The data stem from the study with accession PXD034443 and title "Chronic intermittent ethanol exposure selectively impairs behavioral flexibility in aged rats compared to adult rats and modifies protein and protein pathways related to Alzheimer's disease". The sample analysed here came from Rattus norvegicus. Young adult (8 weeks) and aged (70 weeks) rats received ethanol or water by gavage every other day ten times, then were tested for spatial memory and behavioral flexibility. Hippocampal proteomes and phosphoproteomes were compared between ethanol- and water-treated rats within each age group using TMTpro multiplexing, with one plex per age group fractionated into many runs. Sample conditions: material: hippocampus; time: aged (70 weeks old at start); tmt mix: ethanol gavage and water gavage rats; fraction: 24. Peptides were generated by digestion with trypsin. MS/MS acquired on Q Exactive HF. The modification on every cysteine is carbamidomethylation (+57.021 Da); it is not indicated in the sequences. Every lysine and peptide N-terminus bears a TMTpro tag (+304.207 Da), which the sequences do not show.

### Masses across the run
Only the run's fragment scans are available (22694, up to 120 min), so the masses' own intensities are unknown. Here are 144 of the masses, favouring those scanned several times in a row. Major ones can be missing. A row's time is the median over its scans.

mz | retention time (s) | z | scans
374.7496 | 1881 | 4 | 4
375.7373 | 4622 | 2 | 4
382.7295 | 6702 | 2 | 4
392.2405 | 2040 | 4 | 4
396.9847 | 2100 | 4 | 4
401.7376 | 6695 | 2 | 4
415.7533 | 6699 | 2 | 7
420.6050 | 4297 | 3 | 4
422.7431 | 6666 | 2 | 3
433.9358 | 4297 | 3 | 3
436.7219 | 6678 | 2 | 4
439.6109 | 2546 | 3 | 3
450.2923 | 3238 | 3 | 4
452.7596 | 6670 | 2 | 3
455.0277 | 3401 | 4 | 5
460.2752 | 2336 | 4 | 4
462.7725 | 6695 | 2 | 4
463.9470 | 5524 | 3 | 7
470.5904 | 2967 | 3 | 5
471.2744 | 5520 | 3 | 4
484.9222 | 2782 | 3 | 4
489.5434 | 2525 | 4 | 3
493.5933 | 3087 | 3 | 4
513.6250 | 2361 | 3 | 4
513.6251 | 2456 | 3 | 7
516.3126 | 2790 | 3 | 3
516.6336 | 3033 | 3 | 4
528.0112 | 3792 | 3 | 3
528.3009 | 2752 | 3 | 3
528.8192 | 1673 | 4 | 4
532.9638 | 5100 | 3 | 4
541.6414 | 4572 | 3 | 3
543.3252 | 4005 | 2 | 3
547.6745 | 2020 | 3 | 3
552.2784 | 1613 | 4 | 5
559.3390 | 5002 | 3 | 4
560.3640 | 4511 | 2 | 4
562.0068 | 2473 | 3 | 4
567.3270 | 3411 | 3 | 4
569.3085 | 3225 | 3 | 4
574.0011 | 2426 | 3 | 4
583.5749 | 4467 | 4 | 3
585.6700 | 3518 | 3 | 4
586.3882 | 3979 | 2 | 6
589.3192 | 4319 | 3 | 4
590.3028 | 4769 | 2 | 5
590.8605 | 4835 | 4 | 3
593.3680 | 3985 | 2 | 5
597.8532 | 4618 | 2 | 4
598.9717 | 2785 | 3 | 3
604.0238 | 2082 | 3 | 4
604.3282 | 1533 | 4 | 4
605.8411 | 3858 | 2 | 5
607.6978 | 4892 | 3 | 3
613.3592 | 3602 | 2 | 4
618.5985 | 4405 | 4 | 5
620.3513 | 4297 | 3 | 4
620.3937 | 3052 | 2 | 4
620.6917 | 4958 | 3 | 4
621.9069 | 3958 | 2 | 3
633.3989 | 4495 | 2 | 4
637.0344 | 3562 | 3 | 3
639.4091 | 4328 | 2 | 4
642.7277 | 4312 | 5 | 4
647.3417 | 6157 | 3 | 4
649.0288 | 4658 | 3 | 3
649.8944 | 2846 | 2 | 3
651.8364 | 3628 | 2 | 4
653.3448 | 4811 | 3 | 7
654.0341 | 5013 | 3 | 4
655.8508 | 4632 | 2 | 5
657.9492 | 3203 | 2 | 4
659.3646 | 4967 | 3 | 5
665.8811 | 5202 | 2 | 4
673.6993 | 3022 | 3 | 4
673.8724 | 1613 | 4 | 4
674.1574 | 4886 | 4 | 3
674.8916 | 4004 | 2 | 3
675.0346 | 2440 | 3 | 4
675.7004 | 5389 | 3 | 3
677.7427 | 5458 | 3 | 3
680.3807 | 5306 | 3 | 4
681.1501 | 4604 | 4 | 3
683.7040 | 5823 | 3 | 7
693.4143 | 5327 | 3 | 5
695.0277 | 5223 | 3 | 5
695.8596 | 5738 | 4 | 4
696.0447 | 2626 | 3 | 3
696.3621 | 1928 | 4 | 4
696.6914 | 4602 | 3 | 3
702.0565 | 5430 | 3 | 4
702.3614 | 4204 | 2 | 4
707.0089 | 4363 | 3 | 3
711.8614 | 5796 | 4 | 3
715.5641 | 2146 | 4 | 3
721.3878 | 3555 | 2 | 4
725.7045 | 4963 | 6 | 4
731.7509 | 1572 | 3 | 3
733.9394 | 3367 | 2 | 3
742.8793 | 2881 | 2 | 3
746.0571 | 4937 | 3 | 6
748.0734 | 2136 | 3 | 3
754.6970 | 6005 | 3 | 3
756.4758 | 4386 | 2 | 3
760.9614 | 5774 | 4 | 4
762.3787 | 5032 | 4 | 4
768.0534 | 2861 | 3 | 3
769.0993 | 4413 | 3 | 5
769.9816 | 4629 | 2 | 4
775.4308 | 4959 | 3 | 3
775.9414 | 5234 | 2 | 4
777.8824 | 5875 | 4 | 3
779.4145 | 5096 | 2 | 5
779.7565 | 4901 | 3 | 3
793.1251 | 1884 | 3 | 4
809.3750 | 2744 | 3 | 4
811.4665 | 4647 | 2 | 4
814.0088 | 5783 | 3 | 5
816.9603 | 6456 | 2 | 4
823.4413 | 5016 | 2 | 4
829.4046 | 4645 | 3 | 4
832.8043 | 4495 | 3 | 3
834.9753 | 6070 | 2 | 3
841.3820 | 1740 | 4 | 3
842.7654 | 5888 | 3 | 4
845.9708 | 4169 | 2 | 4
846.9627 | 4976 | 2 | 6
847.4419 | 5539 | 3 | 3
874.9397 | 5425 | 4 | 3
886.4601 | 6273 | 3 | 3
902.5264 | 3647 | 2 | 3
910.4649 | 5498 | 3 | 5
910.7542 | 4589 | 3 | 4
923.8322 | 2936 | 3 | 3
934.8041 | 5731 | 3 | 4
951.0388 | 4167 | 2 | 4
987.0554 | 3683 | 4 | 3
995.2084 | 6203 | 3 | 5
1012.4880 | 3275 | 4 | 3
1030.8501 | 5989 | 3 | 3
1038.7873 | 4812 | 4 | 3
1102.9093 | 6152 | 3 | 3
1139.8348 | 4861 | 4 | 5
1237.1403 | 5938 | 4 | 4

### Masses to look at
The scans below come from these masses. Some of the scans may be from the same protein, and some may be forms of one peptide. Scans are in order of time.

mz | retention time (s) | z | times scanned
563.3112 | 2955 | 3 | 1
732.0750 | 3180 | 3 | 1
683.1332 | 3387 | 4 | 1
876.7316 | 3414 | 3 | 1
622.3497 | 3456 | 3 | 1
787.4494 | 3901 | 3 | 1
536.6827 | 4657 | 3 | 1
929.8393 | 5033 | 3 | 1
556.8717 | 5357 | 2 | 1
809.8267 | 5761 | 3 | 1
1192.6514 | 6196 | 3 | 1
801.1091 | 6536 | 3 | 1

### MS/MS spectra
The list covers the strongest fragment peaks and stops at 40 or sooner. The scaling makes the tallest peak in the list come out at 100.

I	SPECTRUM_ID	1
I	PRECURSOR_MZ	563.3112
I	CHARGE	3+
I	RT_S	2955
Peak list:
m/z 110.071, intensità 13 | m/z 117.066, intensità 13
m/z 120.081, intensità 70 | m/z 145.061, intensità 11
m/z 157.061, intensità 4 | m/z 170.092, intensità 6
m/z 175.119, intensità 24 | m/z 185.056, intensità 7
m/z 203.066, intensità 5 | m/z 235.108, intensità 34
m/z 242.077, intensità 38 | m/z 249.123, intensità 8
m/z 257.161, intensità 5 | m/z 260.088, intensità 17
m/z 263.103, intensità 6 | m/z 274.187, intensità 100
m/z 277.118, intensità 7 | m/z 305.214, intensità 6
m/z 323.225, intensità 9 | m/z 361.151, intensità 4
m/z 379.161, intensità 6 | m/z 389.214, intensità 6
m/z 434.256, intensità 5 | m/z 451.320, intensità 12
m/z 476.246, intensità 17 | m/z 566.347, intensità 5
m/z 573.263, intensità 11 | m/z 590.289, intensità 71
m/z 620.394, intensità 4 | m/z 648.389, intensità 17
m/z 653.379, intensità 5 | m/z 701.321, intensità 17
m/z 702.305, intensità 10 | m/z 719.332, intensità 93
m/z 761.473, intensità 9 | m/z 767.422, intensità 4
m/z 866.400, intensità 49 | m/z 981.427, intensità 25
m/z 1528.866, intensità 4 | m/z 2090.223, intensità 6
Annotation: 305.214 = tag ion, 434.256 = b1, 451.320 = y1, 566.347 = y2, 620.394 = a3, 648.389 = b3, 653.379 = y3, 761.473 = b4, 767.422 = y4
Putative peptide: ETILCNSDK
Confidence: 90%
From: Calsyntenin-2 (Clstn2, Q8VDA1)

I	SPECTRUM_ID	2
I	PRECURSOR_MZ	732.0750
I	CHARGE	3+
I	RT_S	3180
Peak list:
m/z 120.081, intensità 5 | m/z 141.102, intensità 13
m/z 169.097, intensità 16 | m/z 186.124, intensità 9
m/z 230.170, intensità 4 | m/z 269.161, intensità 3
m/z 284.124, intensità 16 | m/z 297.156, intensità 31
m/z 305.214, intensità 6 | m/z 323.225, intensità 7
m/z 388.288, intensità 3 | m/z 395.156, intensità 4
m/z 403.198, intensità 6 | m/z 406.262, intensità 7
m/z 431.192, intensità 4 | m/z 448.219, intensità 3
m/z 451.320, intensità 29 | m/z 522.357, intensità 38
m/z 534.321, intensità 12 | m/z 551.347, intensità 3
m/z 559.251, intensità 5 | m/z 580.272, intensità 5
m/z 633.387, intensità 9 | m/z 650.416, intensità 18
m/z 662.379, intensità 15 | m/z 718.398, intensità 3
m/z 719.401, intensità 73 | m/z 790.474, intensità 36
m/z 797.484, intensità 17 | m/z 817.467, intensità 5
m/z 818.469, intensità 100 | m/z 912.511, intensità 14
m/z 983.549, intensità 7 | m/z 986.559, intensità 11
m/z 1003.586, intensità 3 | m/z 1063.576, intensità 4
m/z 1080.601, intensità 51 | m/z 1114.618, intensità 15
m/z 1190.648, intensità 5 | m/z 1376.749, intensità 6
Annotation: 120.081 = Imm-F, 141.102 = internal PA-CO, 169.097 = internal PA, 284.124 = internal PAD, 297.156 = internal PAQ, 305.214 = tag ion, 406.262 = b1, 431.192 = internal PADF, 451.320 = y1, 522.357 = y2, 534.321 = b2, 559.251 = internal PADFQ, 580.272 = internal PAQPAD, 633.387 = y3-NH3, 650.416 = y3, 662.379 = b3, 719.401 = b4, 790.474 = a5, 797.484 = y4, 818.469 = b5, 912.511 = y5, 983.549 = y6, 986.559 = b7, 1063.576 = y7-NH3, 1080.601 = y7, 1114.618 = b8, 1190.648 = y8-H2O, 1376.749 = y10
Putative peptide: TQQGVPAQPADFQAK
Confidence: 99%
From: Receptor-type tyrosine-protein phosphatase F (Ptprf, Q64604)

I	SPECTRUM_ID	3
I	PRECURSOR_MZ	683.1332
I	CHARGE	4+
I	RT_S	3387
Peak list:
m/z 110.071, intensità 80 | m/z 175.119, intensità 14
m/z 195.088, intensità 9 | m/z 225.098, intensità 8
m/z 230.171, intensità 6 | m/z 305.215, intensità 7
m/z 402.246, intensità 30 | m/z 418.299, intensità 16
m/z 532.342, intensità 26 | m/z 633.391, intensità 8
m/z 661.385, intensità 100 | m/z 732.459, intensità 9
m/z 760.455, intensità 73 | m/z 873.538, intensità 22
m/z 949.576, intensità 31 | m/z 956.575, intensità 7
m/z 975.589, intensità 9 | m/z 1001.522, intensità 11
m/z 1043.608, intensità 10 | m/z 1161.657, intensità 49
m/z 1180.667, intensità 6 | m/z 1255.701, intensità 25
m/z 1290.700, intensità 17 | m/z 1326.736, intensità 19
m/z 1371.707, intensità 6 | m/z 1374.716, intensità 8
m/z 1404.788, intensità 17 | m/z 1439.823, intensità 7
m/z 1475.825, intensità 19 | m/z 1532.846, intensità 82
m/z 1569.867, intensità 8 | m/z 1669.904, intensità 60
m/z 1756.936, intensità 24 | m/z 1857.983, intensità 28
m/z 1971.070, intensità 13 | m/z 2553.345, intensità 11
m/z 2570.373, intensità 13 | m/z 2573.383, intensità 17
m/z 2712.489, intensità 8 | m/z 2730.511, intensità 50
Annotation: 110.071 = Imm-H, 175.119 = y1, 195.088 = internal HG, 225.098 = internal SH, 305.215 = tag ion, 402.246 = y3, 418.299 = b1, 532.342 = b2, 633.391 = a3, 661.385 = b3, 732.459 = a4, 760.455 = b4, 873.538 = b5, 949.576 = y5, 956.575 = b6-H2O, 1043.608 = b7-H2O, 1161.657 = y7, 1180.667 = b8-H2O, 1255.701 = b9, 1290.700 = y8, 1326.736 = b10, 1439.823 = b11
Putative peptide: LNEVITSHGAIEPDKDNIR
Confidence: 99%
From: Glycylpeptide N-tetradecanoyltransferase (Nmt2, A0A8I5ZLL5)

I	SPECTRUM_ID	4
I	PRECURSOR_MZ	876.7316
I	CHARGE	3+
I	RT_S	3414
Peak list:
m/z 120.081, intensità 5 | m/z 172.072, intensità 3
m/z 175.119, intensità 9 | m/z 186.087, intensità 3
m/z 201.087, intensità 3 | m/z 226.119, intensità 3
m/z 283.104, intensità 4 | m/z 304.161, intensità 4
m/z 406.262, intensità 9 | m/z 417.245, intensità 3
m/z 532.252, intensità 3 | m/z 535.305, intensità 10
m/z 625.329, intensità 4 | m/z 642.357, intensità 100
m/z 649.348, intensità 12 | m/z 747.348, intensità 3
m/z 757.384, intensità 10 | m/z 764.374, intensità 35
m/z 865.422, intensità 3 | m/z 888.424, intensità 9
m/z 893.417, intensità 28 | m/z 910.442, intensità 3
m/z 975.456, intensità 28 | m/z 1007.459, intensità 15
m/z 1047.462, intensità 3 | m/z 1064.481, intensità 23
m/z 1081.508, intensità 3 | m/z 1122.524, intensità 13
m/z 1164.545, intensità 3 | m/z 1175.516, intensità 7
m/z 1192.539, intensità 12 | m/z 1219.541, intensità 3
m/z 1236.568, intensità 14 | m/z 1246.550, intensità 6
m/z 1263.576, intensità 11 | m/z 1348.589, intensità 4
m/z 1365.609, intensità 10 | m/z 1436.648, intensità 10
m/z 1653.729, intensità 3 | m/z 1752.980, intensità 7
Annotation: 120.081 = Imm-F, 172.072 = internal NG, 175.119 = y1, 186.087 = internal GQ, 201.087 = internal AE, 226.119 = internal PQ, 304.161 = y2, 406.262 = b1, 417.245 = y3, 535.305 = b2, 625.329 = y5-NH3, 642.357 = y5, 649.348 = b3, 747.348 = b4-NH3, 757.384 = y6, 764.374 = b4, 865.422 = a5, 888.424 = y7, 893.417 = b5, 975.456 = y8, 1007.459 = b6, 1064.481 = b7, 1122.524 = y9, 1164.545 = a8, 1175.516 = b8-NH3, 1192.539 = b8, 1219.541 = y10-NH3, 1236.568 = y10, 1246.550 = b9-NH3, 1263.576 = b9, 1348.589 = y11-NH3, 1365.609 = y11, 1436.648 = y12, 1653.729 = b12
Putative peptide: TENDENGQAENFSMDPQLER
Confidence: 99%
From: Dynamin-3 (Dnm3, Q08877)

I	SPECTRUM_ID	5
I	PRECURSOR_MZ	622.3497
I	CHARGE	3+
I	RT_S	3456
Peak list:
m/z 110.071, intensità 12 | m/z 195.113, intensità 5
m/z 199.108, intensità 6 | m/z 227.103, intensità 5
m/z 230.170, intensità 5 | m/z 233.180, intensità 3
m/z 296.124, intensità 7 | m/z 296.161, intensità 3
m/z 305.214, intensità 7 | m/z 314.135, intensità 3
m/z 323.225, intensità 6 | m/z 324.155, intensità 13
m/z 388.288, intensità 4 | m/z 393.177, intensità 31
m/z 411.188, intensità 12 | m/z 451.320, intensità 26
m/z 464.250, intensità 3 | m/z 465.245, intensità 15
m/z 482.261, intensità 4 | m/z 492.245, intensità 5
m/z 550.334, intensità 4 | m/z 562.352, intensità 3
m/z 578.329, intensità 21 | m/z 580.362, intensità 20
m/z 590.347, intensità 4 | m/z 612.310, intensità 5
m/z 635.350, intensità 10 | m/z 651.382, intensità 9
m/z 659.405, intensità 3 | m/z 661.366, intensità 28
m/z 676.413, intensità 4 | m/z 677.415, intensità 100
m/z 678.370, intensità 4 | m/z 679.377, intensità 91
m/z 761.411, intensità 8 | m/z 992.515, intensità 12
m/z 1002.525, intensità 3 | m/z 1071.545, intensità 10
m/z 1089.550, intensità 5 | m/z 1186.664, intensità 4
Annotation: 195.113 = internal PP, 199.108 = internal TP, 227.103 = internal PE, 296.124 = internal PES-H2O, 296.161 = internal TPP, 305.214 = tag ion, 314.135 = internal PES, 324.155 = internal PPE, 411.188 = internal PPES, 451.320 = y1, 465.245 = b1, 550.334 = a2, 562.352 = y2-H2O, 578.329 = b2, 580.362 = y2, 635.350 = y9-H2O²⁺, 651.382 = a3, 659.405 = y3-H2O, 661.366 = b3-H2O, 677.415 = y3, 679.377 = b3, 1002.525 = b6, 1071.545 = b7-H2O, 1089.550 = b7, 1186.664 = y8
Putative peptide: CLTPPESVPEK
Confidence: 99%
From: N-acetylgalactosamine-6-sulfatase (Galns, Q32KJ6)

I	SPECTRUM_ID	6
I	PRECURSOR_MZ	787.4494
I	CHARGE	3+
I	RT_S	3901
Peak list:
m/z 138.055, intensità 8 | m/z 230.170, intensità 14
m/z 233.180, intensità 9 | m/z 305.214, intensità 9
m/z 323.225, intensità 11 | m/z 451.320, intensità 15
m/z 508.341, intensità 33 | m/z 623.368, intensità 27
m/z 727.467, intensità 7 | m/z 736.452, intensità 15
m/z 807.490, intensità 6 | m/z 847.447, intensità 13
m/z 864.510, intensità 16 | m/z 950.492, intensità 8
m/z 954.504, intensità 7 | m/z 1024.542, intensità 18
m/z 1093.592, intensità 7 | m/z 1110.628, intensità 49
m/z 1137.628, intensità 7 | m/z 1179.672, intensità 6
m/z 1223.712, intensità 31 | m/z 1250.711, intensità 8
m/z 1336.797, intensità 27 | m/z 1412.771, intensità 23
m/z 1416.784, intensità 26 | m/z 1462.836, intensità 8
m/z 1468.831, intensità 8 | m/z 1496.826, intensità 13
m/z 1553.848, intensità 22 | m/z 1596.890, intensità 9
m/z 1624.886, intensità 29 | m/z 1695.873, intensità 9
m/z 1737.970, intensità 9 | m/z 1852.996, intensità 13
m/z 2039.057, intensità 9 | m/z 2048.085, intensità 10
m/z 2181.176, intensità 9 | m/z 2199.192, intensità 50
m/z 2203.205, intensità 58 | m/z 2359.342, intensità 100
Annotation: 305.214 = tag ion, 451.320 = y1, 508.341 = y2, 623.368 = y3, 736.452 = y4, 807.490 = y5, 864.510 = y6, 1024.542 = y7, 1093.592 = b4-NH3, 1110.628 = b4, 1137.628 = y8, 1223.712 = b5, 1250.711 = y9, 1336.797 = b6, 1468.831 = a7, 1496.826 = b7, 1553.848 = b8, 1596.890 = a9, 1624.886 = b9, 1737.970 = b10, 1852.996 = b11
Putative peptide: EKEDLLCGAIDGK
Confidence: 99%
From: Cation-independent mannose-6-phosphate receptor (Igf2r, G3V824)

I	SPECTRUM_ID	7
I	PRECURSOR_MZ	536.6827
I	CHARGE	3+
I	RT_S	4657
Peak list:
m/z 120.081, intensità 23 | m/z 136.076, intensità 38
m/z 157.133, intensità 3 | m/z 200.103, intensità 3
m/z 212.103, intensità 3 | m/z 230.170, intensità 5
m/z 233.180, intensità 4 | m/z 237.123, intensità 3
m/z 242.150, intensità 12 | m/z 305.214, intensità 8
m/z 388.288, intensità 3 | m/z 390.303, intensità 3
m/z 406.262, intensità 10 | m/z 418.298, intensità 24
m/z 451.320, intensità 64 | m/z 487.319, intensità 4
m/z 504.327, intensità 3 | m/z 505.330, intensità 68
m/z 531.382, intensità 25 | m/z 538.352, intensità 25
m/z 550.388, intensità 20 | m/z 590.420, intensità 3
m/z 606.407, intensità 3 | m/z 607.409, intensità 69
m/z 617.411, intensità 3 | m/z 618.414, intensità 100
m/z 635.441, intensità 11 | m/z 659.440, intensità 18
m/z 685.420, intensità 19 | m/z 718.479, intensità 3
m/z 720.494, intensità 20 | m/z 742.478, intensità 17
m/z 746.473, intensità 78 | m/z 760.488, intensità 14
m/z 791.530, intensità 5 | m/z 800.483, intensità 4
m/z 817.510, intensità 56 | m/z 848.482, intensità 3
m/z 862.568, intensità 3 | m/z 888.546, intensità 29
Annotation: 200.103 = internal QA, 242.150 = internal LQ, 305.214 = tag ion, 406.262 = b1, 451.320 = y1, 487.319 = b2-H2O, 505.330 = b2, 550.388 = y2, 590.420 = a3, 607.409 = y3, 618.414 = b3, 718.479 = a4, 720.494 = y4, 746.473 = b4, 791.530 = y5, 800.483 = b5-NH3, 817.510 = b5, 862.568 = y6, 888.546 = b6
Putative peptide: TVLQAALGVK
Confidence: 99%
From: Alsin (Als2, P0C5Y8)

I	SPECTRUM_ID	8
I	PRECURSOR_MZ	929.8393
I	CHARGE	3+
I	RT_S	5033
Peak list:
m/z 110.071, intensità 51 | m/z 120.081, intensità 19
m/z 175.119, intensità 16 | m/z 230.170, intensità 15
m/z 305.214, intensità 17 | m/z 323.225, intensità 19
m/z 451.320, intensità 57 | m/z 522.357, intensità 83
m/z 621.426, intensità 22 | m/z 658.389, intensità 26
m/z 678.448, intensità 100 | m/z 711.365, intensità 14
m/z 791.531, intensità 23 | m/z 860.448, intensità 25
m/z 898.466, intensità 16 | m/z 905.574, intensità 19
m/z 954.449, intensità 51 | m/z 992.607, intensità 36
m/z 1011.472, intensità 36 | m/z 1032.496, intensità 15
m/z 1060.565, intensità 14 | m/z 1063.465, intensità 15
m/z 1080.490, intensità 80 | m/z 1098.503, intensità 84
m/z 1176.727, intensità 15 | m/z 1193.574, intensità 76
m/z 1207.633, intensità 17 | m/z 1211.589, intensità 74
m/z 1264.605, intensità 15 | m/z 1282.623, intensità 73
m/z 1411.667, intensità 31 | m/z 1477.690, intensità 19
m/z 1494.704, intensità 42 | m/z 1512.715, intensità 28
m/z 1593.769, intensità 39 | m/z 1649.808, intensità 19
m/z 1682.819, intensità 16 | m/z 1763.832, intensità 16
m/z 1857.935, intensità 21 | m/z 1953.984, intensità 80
Annotation: 305.214 = tag ion, 451.320 = y1, 522.357 = y2, 621.426 = y3, 678.448 = y4, 711.365 = b3, 791.531 = y5, 905.574 = y6, 954.449 = b5, 992.607 = y7, 1011.472 = b6, 1080.490 = b7-H2O, 1098.503 = b7, 1176.727 = y9, 1193.574 = b8-H2O, 1211.589 = b8, 1264.605 = b9-H2O, 1282.623 = b9, 1411.667 = b10, 1494.704 = b11-H2O, 1512.715 = b11, 1593.769 = b12-H2O, 1682.819 = b13
Putative peptide: YENNEGSLAETVAISNLGVAK
Confidence: 99%
From: Cation-independent mannose-6-phosphate receptor (Igf2r, G3V824)

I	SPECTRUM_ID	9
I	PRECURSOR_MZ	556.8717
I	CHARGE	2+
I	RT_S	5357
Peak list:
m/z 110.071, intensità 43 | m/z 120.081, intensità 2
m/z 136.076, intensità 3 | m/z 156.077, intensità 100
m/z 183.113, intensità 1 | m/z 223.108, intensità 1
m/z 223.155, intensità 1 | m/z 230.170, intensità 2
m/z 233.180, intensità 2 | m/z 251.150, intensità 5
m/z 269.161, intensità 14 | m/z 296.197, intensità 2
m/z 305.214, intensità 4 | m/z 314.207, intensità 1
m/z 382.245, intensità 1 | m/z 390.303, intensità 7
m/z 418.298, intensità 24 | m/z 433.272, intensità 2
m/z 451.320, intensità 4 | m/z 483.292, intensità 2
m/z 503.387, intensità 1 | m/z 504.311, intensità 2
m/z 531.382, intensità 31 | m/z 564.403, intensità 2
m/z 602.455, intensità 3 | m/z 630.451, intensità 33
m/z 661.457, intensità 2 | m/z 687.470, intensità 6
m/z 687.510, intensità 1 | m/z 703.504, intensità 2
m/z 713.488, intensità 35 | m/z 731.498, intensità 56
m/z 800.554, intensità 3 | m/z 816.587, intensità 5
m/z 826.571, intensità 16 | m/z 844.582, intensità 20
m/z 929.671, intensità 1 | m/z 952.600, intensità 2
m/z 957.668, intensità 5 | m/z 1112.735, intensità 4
Annotation: 110.071 = Imm-H, 156.077 = y1, 251.150 = y2-H2O, 269.161 = y2, 296.197 = internal LVT-H2O, 305.214 = tag ion, 314.207 = internal LVT, 382.245 = y3, 390.303 = a1, 418.298 = b1, 483.292 = y4, 503.387 = a2, 531.382 = b2, 602.455 = a3, 630.451 = b3, 703.504 = a4, 713.488 = b4-H2O, 731.498 = b4, 816.587 = a5, 826.571 = b5-H2O, 844.582 = b5, 929.671 = a6, 957.668 = b6, 1112.735 = precursor
Putative peptide: ILVTLLH
Confidence: 35%
Next best: LIVTLIH, 30%; LLVTLLH, 30%
From: Acetyl-CoA acetyltransferase, cytosolic (Acat2, Q5XI22)

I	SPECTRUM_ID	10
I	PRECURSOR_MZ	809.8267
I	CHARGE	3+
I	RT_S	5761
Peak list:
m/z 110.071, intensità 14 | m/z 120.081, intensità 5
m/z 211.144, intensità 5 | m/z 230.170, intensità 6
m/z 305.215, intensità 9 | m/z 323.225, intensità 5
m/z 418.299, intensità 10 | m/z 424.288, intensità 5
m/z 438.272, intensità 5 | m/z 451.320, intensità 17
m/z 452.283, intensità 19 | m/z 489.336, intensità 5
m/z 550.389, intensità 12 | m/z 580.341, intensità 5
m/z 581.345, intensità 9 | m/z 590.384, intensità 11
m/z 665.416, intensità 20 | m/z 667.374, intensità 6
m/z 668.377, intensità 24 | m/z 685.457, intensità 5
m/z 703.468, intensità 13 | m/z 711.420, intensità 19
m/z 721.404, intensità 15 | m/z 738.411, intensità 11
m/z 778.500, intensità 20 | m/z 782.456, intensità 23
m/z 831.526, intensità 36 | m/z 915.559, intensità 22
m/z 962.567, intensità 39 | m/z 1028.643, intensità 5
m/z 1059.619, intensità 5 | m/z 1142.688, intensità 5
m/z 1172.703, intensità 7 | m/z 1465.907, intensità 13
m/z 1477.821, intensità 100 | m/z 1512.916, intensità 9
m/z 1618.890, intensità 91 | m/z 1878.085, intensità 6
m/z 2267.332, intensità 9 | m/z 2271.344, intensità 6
Annotation: 110.071 = Imm-H, 211.144 = internal PL, 305.215 = tag ion, 418.299 = b1, 438.272 = internal PLLN, 451.320 = y1, 489.336 = b2, 550.389 = y2, 590.384 = b3, 665.416 = y3, 685.457 = b4-H2O, 703.468 = b4, 778.500 = y4, 831.526 = b5, 915.559 = y5, 962.567 = b6, 1028.643 = y6, 1059.619 = b7, 1142.688 = y7, 1172.703 = b8, 1465.907 = y10, 1512.916 = b11, 1878.085 = b14
Putative peptide: IATLQMPLLNLHLDVK
Confidence: 99%
From: COMM domain containing 8 (Commd8, B0K015)

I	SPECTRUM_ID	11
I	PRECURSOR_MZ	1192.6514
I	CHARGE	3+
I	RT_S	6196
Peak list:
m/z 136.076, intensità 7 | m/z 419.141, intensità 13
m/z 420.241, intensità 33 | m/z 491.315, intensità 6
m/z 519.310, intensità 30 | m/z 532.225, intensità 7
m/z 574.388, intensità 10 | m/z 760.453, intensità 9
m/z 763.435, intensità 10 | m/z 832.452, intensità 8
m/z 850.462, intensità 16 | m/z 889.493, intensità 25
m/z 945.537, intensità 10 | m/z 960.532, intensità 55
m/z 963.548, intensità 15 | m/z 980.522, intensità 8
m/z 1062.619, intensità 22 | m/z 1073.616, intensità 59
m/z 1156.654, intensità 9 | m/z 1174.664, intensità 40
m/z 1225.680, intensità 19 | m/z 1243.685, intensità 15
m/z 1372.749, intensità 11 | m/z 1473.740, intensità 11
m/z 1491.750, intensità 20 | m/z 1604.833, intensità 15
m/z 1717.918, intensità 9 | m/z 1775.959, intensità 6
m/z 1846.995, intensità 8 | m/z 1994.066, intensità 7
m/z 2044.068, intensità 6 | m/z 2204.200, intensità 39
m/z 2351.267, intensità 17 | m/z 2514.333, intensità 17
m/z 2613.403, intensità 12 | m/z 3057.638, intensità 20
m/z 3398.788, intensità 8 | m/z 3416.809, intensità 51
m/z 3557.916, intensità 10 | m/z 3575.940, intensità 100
Annotation: 136.076 = Imm-Y, 420.241 = b1, 491.315 = a2, 519.310 = b2, 763.435 = b4, 832.452 = b5-H2O, 850.462 = b5, 945.537 = b6-H2O, 963.548 = b6, 980.522 = y6, 1062.619 = b7, 1225.680 = b8, 1372.749 = b9, 1775.959 = y13, 1846.995 = y14, 1994.066 = y15, 2204.200 = y17, 2351.267 = y18, 2514.333 = y19, 2613.403 = y20, 3057.638 = y24, 3575.940 = precursor
Putative peptide: DVPFSIVYFPLFANLNQLGRPSSEEK
Confidence: 90%
From: Mitochondrial glutamate carrier 1 (Slc25a22, A0A0G2K5L2)

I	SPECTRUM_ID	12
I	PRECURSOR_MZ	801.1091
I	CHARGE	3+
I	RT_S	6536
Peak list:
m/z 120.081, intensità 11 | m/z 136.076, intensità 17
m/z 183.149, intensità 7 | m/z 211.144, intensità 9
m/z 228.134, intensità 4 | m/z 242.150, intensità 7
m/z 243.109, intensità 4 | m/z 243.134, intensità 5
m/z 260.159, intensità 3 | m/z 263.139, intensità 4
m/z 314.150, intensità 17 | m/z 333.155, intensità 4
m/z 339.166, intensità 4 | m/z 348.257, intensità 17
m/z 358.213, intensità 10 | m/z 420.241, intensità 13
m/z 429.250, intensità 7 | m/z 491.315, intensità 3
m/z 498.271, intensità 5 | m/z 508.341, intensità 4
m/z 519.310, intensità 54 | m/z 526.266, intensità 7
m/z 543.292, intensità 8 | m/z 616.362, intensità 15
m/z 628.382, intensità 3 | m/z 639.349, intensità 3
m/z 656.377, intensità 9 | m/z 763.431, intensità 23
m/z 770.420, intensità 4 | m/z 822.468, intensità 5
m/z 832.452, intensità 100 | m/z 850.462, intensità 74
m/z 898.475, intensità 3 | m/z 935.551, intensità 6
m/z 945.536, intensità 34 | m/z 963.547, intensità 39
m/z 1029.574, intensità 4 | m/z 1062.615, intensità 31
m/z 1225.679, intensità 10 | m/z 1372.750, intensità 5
Relative to scan 11, this peptide measures about 1174.63 Da lighter. Shared peaks include that scan's b1, b2, b4, b5, b6, b7, b8 and b9. Moved by the same mass: that scan's y17 to 1029.574 (y9 here).
Annotation: 120.081 = Imm-F, 136.076 = Imm-Y, 183.149 = internal PL-CO, 211.144 = internal PL, 228.134 = internal NL, 242.150 = y2-H2O, 243.109 = internal NQ, 243.134 = y2-NH3, 260.159 = y2, 263.139 = internal VY, 333.155 = internal FAN, 358.213 = internal FPL, 420.241 = b1, 429.250 = internal PLFA, 491.315 = a2, 519.310 = b2, 543.292 = internal PLFAN, 616.362 = b3, 656.377 = internal PLFANL, 763.431 = b4, 822.468 = a5, 832.452 = b5-H2O, 850.462 = b5, 935.551 = a6, 945.536 = b6-H2O, 963.547 = b6, 1029.574 = y9, 1062.615 = b7, 1225.679 = b8, 1372.750 = b9
Putative peptide: DVPFSIVYFPLFANLNQL
Confidence: 99%
From: Mitochondrial glutamate carrier 1 (Slc25a22, A0A0G2K5L2)

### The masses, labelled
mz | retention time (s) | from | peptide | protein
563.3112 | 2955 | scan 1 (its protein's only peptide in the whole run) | ETILCNSDK | Clstn2 (rests on one peptide)
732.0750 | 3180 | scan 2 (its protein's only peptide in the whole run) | TQQGVPAQPADFQAK | Ptprf (rests on one peptide)
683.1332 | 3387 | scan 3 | LNEVITSHGAIEPDKDNIR | Nmt2
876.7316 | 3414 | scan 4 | TENDENGQAENFSMDPQLER | Dnm3
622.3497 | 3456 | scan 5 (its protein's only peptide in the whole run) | CLTPPESVPEK | Galns (rests on one peptide)
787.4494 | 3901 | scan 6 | EKEDLLCGAIDGK | Igf2r
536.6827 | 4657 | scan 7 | TVLQAALGVK | Als2
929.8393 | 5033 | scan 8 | YENNEGSLAETVAISNLGVAK | Igf2r
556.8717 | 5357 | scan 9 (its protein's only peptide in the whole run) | ILVTLLH (I or L uncertain) | Acat2 (rests on one peptide)
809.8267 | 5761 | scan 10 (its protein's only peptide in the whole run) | IATLQMPLLNLHLDVK | Commd8 (rests on one peptide)
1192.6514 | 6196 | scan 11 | DVPFSIVYFPLFANLNQLGRPSSEEK | Slc25a22
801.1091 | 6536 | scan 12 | DVPFSIVYFPLFANLNQL | Slc25a22

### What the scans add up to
- Scans 6 and 8: 2 peptides of Cation-independent mannose-6-phosphate receptor (Igf2r, G3V824). These scans cover residues 462-474 and 826-846 of its 2481 residues.
- Scans 11 and 12: 2 peptides of Mitochondrial glutamate carrier 1 (Slc25a22, A0A0G2K5L2). These scans cover residues 197-222 of its 323 residues.